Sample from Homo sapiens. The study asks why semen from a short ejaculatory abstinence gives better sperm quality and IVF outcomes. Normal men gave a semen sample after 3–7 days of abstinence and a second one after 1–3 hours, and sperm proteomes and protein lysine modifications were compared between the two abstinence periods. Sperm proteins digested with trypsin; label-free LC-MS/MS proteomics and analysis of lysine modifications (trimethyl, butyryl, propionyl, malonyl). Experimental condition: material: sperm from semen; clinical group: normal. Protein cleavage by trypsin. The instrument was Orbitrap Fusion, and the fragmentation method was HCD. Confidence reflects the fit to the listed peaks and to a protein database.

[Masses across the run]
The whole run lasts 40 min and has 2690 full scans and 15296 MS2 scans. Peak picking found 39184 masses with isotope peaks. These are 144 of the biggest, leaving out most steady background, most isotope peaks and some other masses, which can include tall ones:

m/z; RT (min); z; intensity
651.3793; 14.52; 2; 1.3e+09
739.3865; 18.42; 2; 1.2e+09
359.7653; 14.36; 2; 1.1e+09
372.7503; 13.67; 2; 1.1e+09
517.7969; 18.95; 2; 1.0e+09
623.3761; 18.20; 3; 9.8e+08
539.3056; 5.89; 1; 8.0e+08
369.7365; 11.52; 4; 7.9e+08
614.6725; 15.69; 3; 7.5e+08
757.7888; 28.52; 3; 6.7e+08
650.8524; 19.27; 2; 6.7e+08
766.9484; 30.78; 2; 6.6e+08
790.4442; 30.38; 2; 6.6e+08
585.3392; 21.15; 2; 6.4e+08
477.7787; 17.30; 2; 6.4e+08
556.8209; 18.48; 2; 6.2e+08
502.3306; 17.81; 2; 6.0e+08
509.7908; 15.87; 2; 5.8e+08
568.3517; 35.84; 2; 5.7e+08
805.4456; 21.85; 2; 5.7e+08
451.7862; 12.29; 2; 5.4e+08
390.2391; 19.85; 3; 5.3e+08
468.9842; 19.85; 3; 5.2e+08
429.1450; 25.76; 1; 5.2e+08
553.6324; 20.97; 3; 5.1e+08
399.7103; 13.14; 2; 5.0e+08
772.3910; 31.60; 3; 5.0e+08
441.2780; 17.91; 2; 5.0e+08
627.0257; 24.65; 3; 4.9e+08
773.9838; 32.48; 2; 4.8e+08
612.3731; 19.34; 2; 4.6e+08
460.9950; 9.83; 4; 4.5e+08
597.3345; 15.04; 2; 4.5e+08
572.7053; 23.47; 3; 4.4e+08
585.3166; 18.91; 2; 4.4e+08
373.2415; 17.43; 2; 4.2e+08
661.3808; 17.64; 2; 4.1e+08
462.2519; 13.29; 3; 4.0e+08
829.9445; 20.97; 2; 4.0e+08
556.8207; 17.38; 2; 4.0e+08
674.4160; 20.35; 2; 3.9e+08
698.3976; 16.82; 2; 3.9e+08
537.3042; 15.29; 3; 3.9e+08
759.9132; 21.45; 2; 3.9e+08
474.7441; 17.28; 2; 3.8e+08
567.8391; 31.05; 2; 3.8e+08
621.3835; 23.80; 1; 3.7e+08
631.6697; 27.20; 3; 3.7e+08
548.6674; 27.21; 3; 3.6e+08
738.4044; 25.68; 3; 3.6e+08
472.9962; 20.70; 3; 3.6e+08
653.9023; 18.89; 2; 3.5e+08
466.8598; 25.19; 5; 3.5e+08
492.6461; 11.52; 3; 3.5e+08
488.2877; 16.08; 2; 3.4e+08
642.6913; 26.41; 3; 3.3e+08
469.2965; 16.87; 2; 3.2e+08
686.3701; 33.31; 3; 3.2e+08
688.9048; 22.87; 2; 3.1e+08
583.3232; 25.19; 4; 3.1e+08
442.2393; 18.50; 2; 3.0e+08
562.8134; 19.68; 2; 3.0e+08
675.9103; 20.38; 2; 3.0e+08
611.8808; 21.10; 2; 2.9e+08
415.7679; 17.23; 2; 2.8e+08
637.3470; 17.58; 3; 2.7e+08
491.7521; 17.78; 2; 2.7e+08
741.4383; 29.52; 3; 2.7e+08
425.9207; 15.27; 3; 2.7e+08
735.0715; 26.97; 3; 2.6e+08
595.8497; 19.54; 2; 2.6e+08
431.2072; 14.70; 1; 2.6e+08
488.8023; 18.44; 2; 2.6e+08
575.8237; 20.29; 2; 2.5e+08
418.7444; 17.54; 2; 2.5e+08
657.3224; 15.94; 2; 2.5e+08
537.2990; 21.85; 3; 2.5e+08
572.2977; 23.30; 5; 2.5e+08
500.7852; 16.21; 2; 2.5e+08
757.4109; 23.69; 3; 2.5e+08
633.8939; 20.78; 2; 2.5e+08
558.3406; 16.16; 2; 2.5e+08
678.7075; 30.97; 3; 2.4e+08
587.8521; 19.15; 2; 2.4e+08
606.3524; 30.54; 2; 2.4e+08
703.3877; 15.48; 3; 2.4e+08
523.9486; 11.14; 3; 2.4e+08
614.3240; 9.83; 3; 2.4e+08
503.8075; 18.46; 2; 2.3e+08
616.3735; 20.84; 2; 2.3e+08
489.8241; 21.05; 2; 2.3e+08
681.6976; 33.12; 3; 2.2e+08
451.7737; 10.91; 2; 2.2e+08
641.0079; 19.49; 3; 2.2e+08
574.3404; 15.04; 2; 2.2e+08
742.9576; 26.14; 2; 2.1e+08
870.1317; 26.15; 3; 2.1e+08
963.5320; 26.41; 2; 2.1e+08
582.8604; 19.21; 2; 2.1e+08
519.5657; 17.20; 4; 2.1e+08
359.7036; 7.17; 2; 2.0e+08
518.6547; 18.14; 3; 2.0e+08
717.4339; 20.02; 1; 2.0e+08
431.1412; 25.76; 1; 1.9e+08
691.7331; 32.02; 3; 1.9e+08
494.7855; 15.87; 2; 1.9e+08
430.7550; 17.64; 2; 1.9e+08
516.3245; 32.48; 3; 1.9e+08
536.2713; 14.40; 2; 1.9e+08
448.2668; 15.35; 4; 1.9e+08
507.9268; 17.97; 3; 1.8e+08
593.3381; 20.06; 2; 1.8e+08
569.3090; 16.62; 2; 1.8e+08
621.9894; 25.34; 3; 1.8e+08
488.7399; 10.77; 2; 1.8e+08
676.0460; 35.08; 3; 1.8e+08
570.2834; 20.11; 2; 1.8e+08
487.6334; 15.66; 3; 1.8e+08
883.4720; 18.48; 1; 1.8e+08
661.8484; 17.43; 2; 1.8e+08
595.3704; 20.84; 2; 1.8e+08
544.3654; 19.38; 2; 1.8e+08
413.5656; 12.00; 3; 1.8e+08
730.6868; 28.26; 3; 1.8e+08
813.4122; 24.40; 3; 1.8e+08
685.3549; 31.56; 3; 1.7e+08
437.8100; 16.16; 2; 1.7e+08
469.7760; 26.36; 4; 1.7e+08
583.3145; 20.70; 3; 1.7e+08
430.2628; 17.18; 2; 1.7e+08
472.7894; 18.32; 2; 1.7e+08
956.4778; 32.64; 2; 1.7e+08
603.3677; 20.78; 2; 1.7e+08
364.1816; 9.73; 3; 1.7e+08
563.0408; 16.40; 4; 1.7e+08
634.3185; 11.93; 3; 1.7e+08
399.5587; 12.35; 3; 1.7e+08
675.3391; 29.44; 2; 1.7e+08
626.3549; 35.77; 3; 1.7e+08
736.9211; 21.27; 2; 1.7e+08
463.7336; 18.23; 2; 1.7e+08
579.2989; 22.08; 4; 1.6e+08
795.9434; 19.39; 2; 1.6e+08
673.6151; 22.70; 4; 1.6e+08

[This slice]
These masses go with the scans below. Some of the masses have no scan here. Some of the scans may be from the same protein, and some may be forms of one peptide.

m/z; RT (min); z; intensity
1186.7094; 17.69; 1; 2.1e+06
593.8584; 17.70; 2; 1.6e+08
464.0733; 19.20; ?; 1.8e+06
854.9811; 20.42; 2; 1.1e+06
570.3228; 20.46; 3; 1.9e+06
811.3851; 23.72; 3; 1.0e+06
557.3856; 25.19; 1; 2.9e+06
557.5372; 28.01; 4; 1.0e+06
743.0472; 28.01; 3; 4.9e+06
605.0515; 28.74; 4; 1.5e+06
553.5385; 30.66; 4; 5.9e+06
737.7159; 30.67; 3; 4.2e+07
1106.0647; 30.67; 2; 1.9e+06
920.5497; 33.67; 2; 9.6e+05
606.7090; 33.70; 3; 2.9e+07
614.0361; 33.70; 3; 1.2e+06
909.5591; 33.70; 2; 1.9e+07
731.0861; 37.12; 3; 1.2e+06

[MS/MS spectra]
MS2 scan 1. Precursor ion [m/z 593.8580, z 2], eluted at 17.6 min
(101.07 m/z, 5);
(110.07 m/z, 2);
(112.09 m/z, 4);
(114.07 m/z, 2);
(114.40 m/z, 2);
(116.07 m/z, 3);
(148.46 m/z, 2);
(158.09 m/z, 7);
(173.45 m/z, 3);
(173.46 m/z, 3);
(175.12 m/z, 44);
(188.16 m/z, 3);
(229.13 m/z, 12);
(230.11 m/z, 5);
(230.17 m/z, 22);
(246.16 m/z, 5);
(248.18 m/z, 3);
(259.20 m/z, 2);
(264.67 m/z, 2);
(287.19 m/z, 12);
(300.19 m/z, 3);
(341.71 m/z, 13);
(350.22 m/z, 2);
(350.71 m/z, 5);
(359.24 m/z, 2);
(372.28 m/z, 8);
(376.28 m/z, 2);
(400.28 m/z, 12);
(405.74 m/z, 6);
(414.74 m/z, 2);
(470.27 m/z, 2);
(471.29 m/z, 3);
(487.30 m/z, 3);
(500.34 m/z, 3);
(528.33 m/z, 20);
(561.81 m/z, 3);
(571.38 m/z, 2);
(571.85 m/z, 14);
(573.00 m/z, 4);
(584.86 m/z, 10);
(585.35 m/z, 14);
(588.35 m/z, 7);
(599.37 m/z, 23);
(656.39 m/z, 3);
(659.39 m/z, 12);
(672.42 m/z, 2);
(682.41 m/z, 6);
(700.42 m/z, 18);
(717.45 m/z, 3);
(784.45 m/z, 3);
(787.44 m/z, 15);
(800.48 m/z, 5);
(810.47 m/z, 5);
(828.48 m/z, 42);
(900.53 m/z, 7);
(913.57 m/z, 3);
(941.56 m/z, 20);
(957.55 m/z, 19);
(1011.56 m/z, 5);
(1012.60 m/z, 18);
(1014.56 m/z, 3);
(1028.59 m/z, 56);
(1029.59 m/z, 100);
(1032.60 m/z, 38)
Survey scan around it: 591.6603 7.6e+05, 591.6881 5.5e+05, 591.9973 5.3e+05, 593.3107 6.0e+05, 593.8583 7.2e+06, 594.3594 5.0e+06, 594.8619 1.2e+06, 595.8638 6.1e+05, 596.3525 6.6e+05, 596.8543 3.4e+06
First choice: (tmt)-GLQATQLAR
Confidence: 99%
Lower-ranked matches: none
From: Thiosulfate:glutathione sulfurtransferase (TSTD1, Q8NFU3)
Fragment annotation: y1 (175.12), b6 (828.48), b4 (599.37), intact tag (230.17), b3 (528.33), b7 (941.56), b8 (1012.60), b5 (700.42), y7 (787.44), prec-NH3++ (585.35), b1 (287.19), y6 (659.39), b2 (400.28), y2-NH3 (229.13), prec-H2O++ (584.86), a2 (372.28), y8 (900.53), y5 (588.35), y1-NH3 (158.09), b5-H2O (682.41), a6 (800.48), b6-H2O (810.47), y2 (246.16), immonium Q (101.07), int. TQ (230.11), immonium R-NH3 (112.09), a3 (500.34), y4 (487.30), a7 (913.57), a5 (672.42), a1 (259.20), y4-NH3 (470.27), y3 (359.24), a4 (571.38)

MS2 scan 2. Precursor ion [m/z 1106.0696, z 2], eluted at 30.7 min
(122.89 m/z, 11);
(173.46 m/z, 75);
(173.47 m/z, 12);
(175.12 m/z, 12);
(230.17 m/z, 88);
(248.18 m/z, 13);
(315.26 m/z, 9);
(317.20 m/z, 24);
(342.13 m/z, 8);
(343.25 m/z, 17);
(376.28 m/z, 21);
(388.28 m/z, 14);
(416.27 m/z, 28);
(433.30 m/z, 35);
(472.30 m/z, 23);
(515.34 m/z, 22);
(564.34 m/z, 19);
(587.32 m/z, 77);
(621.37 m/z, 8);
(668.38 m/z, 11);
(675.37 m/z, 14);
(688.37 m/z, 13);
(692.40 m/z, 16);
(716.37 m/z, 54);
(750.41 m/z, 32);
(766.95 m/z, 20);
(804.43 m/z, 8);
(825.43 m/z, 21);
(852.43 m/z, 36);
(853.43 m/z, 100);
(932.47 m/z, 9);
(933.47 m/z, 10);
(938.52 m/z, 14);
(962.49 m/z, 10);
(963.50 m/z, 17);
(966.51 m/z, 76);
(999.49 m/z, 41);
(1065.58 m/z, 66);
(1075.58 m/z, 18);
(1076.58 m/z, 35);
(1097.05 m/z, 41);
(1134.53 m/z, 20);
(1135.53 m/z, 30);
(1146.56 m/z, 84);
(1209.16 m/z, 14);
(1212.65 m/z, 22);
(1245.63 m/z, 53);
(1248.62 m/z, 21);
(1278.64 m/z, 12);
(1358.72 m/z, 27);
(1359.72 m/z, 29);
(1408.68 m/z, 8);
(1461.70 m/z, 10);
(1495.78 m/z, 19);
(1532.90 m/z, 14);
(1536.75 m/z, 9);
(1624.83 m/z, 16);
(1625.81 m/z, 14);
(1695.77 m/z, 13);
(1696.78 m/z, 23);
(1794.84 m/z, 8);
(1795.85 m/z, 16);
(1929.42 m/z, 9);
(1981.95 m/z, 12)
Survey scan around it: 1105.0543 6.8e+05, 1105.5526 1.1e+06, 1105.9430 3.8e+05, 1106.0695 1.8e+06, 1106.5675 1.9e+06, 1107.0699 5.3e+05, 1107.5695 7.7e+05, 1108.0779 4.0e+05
First choice: (tmt)-LEDEHLVFFC(cam)QMGK(tmt)
Confidence: 99%
Lower-ranked matches: none
From: Thiosulfate:glutathione sulfurtransferase (TSTD1, Q8NFU3)
Fragment annotation: b5 (853.43), intact tag (230.17), y7 (1146.56), b3 (587.32), b6 (966.51), b7 (1065.58), b4 (716.37), y8 (1245.63), y6 (999.49), y5 (852.43), y2 (433.30), b9 (1359.72), y2-NH3 (416.27), y9 (1358.72), b2 (472.30), b8 (1212.65), a5 (825.43), y1 (376.28), y3 (564.34), y10 (1495.78), b1 (343.25), y11 (1624.83), y4 (692.40), a6 (938.52), y4-NH3 (675.37), a4 (688.37), a1 (315.26)
Probable co-eluting peptide: (tmt)-SVVC(cam)QESDLPDELLYGR, 2+, precursor 1105.05. Ions: y1 (175.12), b3 (515.34), y5 (621.37), y6 (750.41), b6 (932.47), y8 (962.49), y9 (1075.58), b8 (1134.53)

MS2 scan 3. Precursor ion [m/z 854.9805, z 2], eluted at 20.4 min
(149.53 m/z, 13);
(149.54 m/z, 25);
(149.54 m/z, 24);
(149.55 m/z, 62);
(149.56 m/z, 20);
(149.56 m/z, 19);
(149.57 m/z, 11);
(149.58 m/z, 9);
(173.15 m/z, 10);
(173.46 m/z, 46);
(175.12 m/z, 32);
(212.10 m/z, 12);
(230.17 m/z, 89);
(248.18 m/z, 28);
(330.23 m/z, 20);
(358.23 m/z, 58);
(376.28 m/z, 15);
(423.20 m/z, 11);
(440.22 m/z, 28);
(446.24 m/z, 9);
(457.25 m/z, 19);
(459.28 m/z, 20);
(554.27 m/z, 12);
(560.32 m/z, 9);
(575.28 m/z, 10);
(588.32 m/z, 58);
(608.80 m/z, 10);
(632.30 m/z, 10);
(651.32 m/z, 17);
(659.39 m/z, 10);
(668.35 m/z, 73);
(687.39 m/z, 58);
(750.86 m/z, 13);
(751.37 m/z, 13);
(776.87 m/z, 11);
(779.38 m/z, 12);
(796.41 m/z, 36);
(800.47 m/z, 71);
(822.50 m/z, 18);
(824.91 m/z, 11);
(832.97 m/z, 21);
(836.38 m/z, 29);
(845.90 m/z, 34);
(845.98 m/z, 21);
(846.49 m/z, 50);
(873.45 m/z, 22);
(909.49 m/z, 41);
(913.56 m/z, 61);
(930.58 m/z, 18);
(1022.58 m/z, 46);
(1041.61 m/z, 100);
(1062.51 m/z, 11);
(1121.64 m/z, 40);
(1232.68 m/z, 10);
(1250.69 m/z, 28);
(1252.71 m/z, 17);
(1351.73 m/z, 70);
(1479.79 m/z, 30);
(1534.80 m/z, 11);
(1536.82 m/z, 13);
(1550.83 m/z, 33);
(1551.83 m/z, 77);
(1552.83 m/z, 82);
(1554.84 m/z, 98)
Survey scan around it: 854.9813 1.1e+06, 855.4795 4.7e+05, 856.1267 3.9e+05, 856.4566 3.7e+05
First choice: (tmt)-QTEVLLQPNPNAR
Confidence: 99%
Lower-ranked matches: none
From: Endophilin-B1 (SH3GLB1, Q9Y371)
Fragment annotation: b7 (1041.61), intact tag (230.17), y6 (668.35), b5 (800.47), y12 (1351.73), b6 (913.56), b4 (687.39), b1 (358.23), b3 (588.32), y9 (1022.58), y8 (909.49), y10 (1121.64), y7 (796.41), y1 (175.12), y11 (1250.69), y4-NH3 (440.22), prec-H2O++ (845.98), a1 (330.23), b2 (459.28), y4 (457.25), y6-NH3 (651.32), b9 (1252.71), int. PN (212.10), y7-NH3 (779.38), y5-NH3 (554.27), int. PNPN (423.20), a4 (659.39), y11-H2O (1232.68), a3 (560.32)

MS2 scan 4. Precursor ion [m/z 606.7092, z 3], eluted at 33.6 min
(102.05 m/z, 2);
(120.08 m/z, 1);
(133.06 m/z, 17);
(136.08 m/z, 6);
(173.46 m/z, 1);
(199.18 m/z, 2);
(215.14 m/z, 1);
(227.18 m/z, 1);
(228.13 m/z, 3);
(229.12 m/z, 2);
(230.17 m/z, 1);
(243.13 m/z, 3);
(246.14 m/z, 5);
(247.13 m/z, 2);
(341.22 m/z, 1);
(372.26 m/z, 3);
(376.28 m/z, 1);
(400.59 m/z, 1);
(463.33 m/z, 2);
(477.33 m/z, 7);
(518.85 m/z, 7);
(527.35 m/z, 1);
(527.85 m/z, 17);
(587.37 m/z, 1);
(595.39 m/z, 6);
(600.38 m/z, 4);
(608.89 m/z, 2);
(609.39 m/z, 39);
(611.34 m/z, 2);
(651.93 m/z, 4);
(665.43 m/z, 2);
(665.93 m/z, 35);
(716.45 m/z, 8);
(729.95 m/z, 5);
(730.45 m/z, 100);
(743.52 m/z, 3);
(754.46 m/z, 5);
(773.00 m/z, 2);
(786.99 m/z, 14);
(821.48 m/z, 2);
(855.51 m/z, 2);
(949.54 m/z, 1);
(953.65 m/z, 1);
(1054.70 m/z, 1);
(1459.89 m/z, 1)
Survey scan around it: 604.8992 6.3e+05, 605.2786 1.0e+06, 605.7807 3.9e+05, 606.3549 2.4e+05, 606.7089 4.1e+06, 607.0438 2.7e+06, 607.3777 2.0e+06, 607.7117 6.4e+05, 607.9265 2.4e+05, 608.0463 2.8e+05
First choice: (tmt)-GK(tmt)VPITYLELLN
Confidence: 99%
Lower-ranked matches: none
From: Endophilin-B1 (SH3GLB1, Q9Y371)
Fragment annotation: b9++ (730.45), b7++ (609.39), b8++ (665.93), b6++ (527.85), y1 (133.06), b10++ (786.99), b5++ (477.33), b6-H2O++ (518.85), immonium Y (136.08), y2 (246.14), b7-H2O++ (600.38), y2-H2O (228.13), b3++ (372.26), b3 (743.52), int. LE (243.13), y2-NH3 (229.12), immonium E (102.05), int. LL-CO (199.18), b6 (1054.70), y3-H2O (341.22), intact tag (230.17), int. LL (227.18), b5 (953.65), int. IT (215.14), b9 (1459.89)

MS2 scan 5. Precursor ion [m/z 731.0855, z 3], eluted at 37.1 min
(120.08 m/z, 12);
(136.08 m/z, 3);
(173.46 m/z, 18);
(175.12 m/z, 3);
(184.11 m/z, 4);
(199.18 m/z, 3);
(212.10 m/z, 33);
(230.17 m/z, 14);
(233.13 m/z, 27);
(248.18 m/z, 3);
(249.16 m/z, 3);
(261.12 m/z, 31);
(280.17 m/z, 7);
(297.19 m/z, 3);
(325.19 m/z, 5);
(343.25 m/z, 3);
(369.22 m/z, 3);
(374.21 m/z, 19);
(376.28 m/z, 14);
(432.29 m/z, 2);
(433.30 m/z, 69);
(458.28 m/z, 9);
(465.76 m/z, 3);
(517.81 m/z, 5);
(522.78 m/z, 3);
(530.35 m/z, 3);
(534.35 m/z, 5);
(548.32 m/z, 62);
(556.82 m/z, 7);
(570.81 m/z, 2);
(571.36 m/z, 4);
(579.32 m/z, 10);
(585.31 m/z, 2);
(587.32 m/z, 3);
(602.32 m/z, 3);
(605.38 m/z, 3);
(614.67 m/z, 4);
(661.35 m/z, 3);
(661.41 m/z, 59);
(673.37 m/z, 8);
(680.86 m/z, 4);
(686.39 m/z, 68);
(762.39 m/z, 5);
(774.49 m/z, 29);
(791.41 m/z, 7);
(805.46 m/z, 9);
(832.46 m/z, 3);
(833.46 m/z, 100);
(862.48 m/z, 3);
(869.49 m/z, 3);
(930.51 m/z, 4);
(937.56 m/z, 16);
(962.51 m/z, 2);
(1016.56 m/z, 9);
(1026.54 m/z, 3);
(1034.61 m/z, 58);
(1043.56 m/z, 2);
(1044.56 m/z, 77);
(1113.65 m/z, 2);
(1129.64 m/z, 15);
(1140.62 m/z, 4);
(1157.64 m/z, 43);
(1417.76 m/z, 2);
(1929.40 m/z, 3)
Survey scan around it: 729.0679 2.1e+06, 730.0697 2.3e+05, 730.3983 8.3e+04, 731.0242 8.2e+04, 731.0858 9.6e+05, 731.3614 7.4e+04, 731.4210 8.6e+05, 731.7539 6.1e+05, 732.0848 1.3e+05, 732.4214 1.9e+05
First choice: (tmt)-LDLDFPNLPYLLDGK(tmt)
Confidence: 99%
Lower-ranked matches: none
From: Glutathione S-transferase Mu 3 (GSTM3, P21266)
Fragment annotation: b5 (833.46), b7 (1044.56), y2 (433.30), b4 (686.39), y3 (548.32), y4 (661.41), y7 (1034.61), b8 (1157.64), int. PN (212.10), int. PY (261.12), y5 (774.49), int. PY-CO (233.13), int. LPY (374.21), y6 (937.56), a8 (1129.64), intact tag (230.17), y1 (376.28), immonium F (120.08), a5 (805.46), a7 (1016.56), b2 (458.28), int. PNL (325.19), y7++ (517.81), b3 (571.36), int. PN-CO (184.11), b8-NH3 (1140.62), b6 (930.51), b7-H2O (1026.54), immonium Y (136.08), b1 (343.25), int. PYLLD (602.32), int. PNLPY (585.31), b10 (1417.76)

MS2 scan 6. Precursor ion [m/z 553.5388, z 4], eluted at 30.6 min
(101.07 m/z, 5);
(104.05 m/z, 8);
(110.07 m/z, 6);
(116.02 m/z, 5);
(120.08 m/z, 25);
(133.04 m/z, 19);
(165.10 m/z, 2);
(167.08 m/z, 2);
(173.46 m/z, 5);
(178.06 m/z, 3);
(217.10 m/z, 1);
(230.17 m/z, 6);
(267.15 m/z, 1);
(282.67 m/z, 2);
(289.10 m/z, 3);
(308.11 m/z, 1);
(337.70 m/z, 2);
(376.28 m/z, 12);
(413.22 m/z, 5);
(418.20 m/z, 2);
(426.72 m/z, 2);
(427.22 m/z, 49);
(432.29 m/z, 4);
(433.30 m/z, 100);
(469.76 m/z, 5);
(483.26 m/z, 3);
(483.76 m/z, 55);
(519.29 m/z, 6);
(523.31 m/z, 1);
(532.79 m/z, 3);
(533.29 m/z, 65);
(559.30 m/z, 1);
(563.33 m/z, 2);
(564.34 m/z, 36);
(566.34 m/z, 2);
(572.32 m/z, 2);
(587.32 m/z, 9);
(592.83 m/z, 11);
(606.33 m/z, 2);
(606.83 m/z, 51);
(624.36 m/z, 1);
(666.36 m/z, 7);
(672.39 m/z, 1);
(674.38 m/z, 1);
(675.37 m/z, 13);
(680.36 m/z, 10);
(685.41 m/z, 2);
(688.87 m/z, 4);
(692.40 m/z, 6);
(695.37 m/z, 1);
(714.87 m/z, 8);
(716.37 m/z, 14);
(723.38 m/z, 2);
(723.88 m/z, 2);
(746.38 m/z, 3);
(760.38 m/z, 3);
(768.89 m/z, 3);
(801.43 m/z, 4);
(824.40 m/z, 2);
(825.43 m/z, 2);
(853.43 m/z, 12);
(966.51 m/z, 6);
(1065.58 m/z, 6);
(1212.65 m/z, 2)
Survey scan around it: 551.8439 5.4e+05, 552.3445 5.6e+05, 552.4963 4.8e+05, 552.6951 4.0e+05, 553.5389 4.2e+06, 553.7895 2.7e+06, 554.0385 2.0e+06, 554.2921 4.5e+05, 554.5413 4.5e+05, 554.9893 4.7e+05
The same neutral mass as scan 2, at another charge and at about the same time. The peaks in common include that scan's b5, b6, b7, b8, y1, y2, y3 and y4.
First choice: (tmt)-LEDEHLVFFC(cam)QMGK(tmt)
Confidence: 99%
Lower-ranked matches: none
From: Thiosulfate:glutathione sulfurtransferase (TSTD1, Q8NFU3)
Fragment annotation: y2 (433.30), b7++ (533.29), b6++ (483.76), b8++ (606.83), b5++ (427.22), y3 (564.34), immonium F (120.08), immonium C(cam) (133.04), b4 (716.37), y4-NH3 (675.37), y1 (376.28), b5 (853.43), b9++ (680.36), b3 (587.32), immonium M (104.05), immonium H (110.07), b7 (1065.58), y4 (692.40), intact tag (230.17), b6 (966.51), immonium Q (101.07), int. C(cam)Q (289.10), b10++ (760.38), y5++ (426.72), b11++ (824.40), b8 (1212.65), a5 (825.43), y3++ (282.67), y4-H2O (674.38), int. FC(cam) (308.11)

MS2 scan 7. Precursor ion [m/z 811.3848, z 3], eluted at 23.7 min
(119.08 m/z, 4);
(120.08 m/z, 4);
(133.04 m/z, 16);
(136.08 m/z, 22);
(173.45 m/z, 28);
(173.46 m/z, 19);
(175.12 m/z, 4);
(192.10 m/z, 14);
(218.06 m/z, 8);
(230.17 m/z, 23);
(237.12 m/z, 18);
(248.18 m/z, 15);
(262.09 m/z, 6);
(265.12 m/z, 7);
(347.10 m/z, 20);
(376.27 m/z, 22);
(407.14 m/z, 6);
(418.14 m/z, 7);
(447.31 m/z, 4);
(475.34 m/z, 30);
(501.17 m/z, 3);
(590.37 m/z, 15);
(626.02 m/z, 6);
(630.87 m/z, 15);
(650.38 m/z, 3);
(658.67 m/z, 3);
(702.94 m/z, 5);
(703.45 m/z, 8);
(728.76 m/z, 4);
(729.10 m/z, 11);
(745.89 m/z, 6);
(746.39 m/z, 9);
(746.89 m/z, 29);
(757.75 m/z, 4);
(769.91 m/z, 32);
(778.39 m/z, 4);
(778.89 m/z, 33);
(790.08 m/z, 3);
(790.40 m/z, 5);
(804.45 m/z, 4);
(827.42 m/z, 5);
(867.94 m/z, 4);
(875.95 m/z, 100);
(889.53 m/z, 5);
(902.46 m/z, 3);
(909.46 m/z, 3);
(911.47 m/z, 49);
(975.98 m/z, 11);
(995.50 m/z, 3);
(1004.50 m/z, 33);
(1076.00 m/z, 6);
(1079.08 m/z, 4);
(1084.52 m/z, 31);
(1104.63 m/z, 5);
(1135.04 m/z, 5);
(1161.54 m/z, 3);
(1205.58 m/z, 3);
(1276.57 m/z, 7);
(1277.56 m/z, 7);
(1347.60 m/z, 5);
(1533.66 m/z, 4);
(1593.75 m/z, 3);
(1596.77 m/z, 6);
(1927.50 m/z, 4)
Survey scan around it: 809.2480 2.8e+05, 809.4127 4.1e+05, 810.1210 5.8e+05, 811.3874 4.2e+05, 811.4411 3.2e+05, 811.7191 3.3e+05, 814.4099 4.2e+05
First choice: YTC(cam)GEAPDYDRSQWLDVK(tmt)
Confidence: 99%
Lower-ranked matches: none
From: Glutathione S-transferase Mu 3 (GSTM3, P21266)
Fragment annotation: y12++ (875.95), y13++ (911.47), y15++ (1004.50), y10++ (769.91), y16++ (1084.52), y2 (475.34), intact tag (230.17), immonium Y (136.08), y1 (376.27), int. C(cam)GE (347.10), a2 (237.12), immonium C(cam) (133.04), y3 (590.37), y8++ (630.87), y14++ (975.98), y4 (703.45), int. C(cam)G (218.06), b2 (265.12), int. C(cam)GEA (418.14), y16-NH3++ (1076.00), int. TC(cam) (262.09), b3-H2O (407.14), y5 (889.53), y11++ (827.42), y7 (1104.63), y17++ (1135.04), y13-H2O++ (902.46), y15-H2O++ (995.50)

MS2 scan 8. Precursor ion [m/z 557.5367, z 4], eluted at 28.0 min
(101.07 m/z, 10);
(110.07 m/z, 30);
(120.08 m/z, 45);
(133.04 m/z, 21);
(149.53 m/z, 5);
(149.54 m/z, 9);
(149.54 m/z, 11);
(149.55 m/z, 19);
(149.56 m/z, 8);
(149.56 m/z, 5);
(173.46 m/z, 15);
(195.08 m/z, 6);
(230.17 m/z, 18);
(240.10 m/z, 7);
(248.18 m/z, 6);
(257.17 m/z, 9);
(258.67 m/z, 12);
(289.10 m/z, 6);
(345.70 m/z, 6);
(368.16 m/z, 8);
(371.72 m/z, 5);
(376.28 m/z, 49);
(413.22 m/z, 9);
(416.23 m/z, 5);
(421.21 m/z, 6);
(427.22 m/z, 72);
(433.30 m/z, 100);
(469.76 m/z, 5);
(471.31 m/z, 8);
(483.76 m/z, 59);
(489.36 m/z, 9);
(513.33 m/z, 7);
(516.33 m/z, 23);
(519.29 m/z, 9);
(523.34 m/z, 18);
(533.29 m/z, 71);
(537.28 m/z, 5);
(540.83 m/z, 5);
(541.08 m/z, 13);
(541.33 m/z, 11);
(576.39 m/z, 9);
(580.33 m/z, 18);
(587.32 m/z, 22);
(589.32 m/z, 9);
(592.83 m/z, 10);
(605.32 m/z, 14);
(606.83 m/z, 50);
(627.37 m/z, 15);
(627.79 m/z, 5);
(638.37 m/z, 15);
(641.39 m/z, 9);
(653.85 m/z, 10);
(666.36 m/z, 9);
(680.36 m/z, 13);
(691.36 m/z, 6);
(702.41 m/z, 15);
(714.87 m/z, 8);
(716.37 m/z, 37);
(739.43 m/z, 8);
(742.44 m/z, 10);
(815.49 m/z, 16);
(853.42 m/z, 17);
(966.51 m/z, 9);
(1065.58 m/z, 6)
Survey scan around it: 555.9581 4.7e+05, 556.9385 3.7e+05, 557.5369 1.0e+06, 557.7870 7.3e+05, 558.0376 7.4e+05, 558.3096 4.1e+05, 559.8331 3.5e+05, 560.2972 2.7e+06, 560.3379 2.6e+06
Compared with scan 6, this peptide measures about 15.99 Da heavier. Recurring here: scan 6's b6, b6++, b7, b7++, b8++, b9++, y1 and y2. Shifted by that mass: scan 6's y3 to 580.33.
First choice: (tmt)-LEDEHLVFFC(cam)QM(ox)GK(tmt)
Confidence: 99%
Lower-ranked matches: none
From: Thiosulfate:glutathione sulfurtransferase (TSTD1, Q8NFU3)
Fragment annotation: y2 (433.30), b5++ (427.22), b7++ (533.29), b6++ (483.76), b8++ (606.83), y1 (376.28), immonium F (120.08), b4 (716.37), immonium H (110.07), y3-CH4SO (516.33), b3 (587.32), immonium C(cam) (133.04), intact tag (230.17), y3 (580.33), b5 (853.42), b9++ (680.36), immonium Q (101.07), b6 (966.51), int. C(cam)Q (289.10), y4-NH3 (691.36), b7 (1065.58)

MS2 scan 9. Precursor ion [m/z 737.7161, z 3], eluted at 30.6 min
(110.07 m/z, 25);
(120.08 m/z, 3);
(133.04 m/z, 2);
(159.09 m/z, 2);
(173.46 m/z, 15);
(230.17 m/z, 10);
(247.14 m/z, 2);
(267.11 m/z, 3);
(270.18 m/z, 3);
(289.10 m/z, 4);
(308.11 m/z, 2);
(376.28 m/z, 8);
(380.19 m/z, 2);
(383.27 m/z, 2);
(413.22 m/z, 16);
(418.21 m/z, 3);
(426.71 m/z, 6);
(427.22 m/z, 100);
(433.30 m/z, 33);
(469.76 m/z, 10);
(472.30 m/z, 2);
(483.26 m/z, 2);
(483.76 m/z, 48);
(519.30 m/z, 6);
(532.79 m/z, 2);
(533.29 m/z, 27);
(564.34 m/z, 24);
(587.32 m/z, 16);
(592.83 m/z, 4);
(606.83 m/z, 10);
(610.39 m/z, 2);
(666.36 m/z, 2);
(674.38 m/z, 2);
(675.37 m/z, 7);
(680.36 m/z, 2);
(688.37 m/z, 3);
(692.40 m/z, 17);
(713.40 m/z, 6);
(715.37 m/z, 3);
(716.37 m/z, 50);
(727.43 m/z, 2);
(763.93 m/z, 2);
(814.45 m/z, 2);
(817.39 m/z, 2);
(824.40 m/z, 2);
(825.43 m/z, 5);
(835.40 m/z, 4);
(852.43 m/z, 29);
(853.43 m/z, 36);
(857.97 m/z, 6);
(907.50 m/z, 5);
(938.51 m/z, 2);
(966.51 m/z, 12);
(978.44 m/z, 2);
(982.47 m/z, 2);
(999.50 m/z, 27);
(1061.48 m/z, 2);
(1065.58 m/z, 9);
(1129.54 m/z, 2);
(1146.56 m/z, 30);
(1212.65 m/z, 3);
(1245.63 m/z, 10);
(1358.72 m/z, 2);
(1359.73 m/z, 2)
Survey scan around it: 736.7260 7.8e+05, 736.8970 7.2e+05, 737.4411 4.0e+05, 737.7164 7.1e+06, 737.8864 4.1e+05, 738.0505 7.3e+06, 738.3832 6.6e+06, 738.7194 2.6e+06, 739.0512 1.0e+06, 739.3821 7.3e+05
Same neutral mass as scan 6, in a different charge state and at about the same time. Recurring here: that scan's b8++, b9++, b11++, y1, y2, y3, y4 and y5++.
First choice: (tmt)-LEDEHLVFFC(cam)QMGK(tmt)
Confidence: 99%
Lower-ranked matches: none
From: Thiosulfate:glutathione sulfurtransferase (TSTD1, Q8NFU3)
Fragment annotation: b5++ (427.22), b4 (716.37), b6++ (483.76), b5 (853.43), y2 (433.30), y7 (1146.56), y5 (852.43), b7++ (533.29), y6 (999.50), immonium H (110.07), y3 (564.34), y4 (692.40), b3 (587.32), b6 (966.51), b8++ (606.83), y8 (1245.63), intact tag (230.17), b7 (1065.58), y1 (376.28), y4-NH3 (675.37), y5++ (426.71), a5 (825.43), int. C(cam)Q (289.10), immonium F (120.08), b8 (1212.65), int. EH (267.11), b5-H2O++ (418.21), a4 (688.37), a6 (938.51), b9++ (680.36), y6-NH3 (982.47), b9 (1359.73), y7-NH3 (1129.54), b2 (472.30), int. FC(cam) (308.11), b11++ (824.40), int. VF (247.14), y9 (1358.72), immonium C(cam) (133.04), int. EHL (380.19)

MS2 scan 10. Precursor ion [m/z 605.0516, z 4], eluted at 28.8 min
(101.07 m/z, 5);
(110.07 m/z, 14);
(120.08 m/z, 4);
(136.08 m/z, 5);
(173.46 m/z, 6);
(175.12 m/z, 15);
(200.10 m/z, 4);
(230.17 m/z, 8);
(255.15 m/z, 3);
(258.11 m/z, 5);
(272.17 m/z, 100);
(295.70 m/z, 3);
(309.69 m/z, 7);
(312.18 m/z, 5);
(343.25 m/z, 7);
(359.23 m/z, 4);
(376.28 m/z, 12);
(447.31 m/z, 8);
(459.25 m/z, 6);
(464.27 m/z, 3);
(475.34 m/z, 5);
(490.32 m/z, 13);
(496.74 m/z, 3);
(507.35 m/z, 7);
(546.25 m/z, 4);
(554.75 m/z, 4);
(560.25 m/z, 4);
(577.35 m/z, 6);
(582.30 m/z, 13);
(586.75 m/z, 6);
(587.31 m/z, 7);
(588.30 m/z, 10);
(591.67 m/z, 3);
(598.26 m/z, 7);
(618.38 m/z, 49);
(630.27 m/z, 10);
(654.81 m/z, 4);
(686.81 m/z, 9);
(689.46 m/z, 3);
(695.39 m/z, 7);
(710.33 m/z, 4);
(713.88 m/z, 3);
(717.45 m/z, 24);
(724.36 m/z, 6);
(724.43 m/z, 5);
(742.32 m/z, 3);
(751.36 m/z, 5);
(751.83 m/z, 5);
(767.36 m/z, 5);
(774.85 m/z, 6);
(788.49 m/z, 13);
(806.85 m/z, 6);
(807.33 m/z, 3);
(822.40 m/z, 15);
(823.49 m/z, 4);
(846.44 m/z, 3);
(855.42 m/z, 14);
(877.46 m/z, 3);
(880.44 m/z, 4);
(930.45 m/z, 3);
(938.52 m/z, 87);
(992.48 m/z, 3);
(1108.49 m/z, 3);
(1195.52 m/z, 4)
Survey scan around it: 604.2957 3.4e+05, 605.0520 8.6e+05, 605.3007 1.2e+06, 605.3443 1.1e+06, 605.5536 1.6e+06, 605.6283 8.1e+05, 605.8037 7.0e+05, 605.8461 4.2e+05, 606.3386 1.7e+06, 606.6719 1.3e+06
First choice: (tmt)-IFQVAQELSGEDM(ox)HQFHR
Confidence: 99%
Lower-ranked matches: none
From: Translin-associated protein X (TSNAX, Q99598)
Fragment annotation: b3 (618.38), b4 (717.45), y1 (175.12), immonium H (110.07), b2 (490.32), b5 (788.49), y10++ (630.27), y11++ (686.81), intact tag (230.17), b1 (343.25), y4 (587.31), y10-CH4SO++ (598.26), y3 (459.25), y9++ (586.75), y13-NH3++ (806.85), y5 (724.36), y2 (312.18), immonium Q (101.07), y9-CH4SO++ (554.75), y11-CH4SO++ (654.81), immonium F (120.08), y10-CH4SO (1195.52), a4 (689.46), y9-CH4SO (1108.49), y12-H2O++ (742.32)

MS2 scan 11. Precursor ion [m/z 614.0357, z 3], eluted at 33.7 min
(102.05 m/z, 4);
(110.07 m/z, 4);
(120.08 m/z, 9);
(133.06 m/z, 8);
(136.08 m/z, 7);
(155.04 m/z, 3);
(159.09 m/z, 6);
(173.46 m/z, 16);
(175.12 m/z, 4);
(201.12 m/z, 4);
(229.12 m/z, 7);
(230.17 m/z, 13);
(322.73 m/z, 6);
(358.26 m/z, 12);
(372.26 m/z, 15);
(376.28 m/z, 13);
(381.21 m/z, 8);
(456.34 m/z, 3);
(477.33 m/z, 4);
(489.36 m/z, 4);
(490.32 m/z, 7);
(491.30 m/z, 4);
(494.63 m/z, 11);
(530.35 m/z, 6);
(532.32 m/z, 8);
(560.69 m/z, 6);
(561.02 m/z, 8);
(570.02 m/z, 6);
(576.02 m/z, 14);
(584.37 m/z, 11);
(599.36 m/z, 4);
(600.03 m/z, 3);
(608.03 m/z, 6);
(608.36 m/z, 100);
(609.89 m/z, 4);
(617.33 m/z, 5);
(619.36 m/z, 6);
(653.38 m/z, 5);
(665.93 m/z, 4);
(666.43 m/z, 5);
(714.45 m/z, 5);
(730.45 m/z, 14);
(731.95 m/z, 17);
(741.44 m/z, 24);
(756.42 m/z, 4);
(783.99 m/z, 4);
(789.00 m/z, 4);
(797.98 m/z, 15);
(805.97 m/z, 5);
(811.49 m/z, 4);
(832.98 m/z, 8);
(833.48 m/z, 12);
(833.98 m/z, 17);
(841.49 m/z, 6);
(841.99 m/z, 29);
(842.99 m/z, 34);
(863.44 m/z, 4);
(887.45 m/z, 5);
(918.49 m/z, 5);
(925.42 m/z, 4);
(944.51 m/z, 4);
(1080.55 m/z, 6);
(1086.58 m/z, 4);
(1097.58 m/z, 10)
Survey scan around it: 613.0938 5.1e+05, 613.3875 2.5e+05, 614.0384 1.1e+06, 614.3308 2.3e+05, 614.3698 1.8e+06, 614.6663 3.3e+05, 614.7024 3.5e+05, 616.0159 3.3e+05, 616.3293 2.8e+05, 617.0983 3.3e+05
Relative to scan 4, this peptide measures about 21.98 Da heavier. The peaks in common include that scan's b3++, b5++, b8++ and y1. Moved by the same mass, divided by the ion's charge: scan 4's b9++ to 741.44, b10++ to 797.98.
First choice: (tmt)-GK(tmt)VPITYLELLN and a sodium ion in place of a proton (+21.982 Da), position not fixed by the fragments
Confidence: 90%
Lower-ranked matches: none
From: Endophilin-B1 (SH3GLB1, Q9Y371)
Fragment annotation: prec-NH3+++ (608.36), b9++ (741.44), b10++ (797.98), b3++ (372.26), intact tag (230.17), y9 (1097.58), y1 (133.06), y2-NH3 (229.12), immonium Y (136.08), y9-NH3 (1080.55), b2++ (322.73), y7 (887.45), b8++ isotope (666.43), b8++ (665.93), b5++ (477.33)

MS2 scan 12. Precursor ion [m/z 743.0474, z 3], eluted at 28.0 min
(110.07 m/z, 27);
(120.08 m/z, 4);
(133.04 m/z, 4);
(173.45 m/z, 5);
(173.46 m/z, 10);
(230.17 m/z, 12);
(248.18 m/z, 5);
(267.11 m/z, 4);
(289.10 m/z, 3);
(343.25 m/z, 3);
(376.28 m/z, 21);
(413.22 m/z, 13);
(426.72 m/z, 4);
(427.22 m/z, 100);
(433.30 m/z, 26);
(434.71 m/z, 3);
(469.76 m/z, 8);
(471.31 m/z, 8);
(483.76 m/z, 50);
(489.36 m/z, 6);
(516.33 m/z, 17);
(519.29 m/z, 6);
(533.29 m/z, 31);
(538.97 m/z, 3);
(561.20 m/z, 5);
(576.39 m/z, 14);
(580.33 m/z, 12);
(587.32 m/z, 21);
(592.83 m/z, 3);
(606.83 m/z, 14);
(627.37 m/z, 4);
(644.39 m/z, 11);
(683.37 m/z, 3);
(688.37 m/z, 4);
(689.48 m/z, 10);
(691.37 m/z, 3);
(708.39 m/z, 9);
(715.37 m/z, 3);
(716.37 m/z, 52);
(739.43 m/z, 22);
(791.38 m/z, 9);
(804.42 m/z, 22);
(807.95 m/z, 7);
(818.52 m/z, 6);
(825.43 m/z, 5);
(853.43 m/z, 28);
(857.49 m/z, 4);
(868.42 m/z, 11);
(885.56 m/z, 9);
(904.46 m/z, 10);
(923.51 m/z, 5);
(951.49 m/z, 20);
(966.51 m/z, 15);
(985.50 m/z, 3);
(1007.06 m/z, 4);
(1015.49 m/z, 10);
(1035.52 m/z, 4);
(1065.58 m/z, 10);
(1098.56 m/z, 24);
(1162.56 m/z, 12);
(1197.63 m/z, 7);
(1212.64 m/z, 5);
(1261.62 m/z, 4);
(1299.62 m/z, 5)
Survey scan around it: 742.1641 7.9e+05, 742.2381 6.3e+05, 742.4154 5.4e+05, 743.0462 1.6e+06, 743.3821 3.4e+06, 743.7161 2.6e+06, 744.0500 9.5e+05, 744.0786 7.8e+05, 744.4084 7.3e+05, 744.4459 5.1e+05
The same neutral mass as scan 8, in a different charge state and at about the same time. Recurring here: that scan's b6, b6++, b7, b7++, b8++, y1, y2 and y3.
First choice: (tmt)-LEDEHLVFFC(cam)QM(ox)GK(tmt)
Confidence: 99%
Lower-ranked matches: none
From: Thiosulfate:glutathione sulfurtransferase (TSTD1, Q8NFU3)
Fragment annotation: b5++ (427.22), b4 (716.37), b6++ (483.76), b7++ (533.29), b5 (853.43), immonium H (110.07), y2 (433.30), y7-CH4SO (1098.56), y5-CH4SO (804.42), y1 (376.28), b3 (587.32), y6-CH4SO (951.49), y3-CH4SO (516.33), b6 (966.51), b8++ (606.83), y3 (580.33), intact tag (230.17), y7 (1162.56), y5 (868.42), y4-CH4SO (644.39), b7 (1065.58), y6 (1015.49), y4 (708.39), y8-CH4SO (1197.63), b8 (1212.64), a5 (825.43), a4 (688.37), immonium F (120.08), int. EH (267.11), y8 (1261.62), immonium C(cam) (133.04), y5++ (434.71), y4-NH3 (691.37), b1 (343.25), int. C(cam)Q (289.10)

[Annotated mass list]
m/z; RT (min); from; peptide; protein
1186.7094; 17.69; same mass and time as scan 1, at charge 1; (tmt)-GLQATQLAR; TSTD1
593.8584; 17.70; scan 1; (tmt)-GLQATQLAR; TSTD1
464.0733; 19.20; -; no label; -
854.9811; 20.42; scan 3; (tmt)-QTEVLLQPNPNAR; SH3GLB1
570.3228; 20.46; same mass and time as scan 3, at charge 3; (tmt)-QTEVLLQPNPNAR; SH3GLB1
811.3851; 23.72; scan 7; YTC(cam)GEAPDYDRSQWLDVK(tmt); GSTM3
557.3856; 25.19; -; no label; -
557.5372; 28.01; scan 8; (tmt)-LEDEHLVFFC(cam)QM(ox)GK(tmt); TSTD1
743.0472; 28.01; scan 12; (tmt)-LEDEHLVFFC(cam)QM(ox)GK(tmt); TSTD1
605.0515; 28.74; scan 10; (tmt)-IFQVAQELSGEDM(ox)HQFHR; TSNAX
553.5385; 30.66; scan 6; (tmt)-LEDEHLVFFC(cam)QMGK(tmt); TSTD1
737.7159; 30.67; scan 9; (tmt)-LEDEHLVFFC(cam)QMGK(tmt); TSTD1
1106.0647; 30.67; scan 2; (tmt)-LEDEHLVFFC(cam)QMGK(tmt); TSTD1
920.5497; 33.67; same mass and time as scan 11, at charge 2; (tmt)-GK(tmt)VPITYLELLN and a sodium ion in place of a proton (+21.982 Da), position not fixed by the fragments; SH3GLB1
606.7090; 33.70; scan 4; (tmt)-GK(tmt)VPITYLELLN; SH3GLB1
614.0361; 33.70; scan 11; (tmt)-GK(tmt)VPITYLELLN with a sodium ion in place of a proton (+21.982 Da) (unlocalised); SH3GLB1
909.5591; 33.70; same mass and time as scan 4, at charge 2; (tmt)-GK(tmt)VPITYLELLN; SH3GLB1
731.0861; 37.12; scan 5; (tmt)-LDLDFPNLPYLLDGK(tmt); GSTM3

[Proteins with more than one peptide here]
- Scans 1, 2, 6, 8, 9 and 12: 2 peptides of Thiosulfate:glutathione sulfurtransferase (TSTD1, Q8NFU3). These scans cover residues 70-83 and 85-93 of its 115 residues.
- Scans 3, 4 and 11: 2 peptides of Endophilin-B1 (SH3GLB1, Q9Y371). These scans cover residues 62-74 and 354-365 of its 365 residues.
- Scans 5 and 7: 2 peptides of Glutathione S-transferase Mu 3 (GSTM3, P21266). These scans cover residues 37-54 and 57-71 of its 225 residues.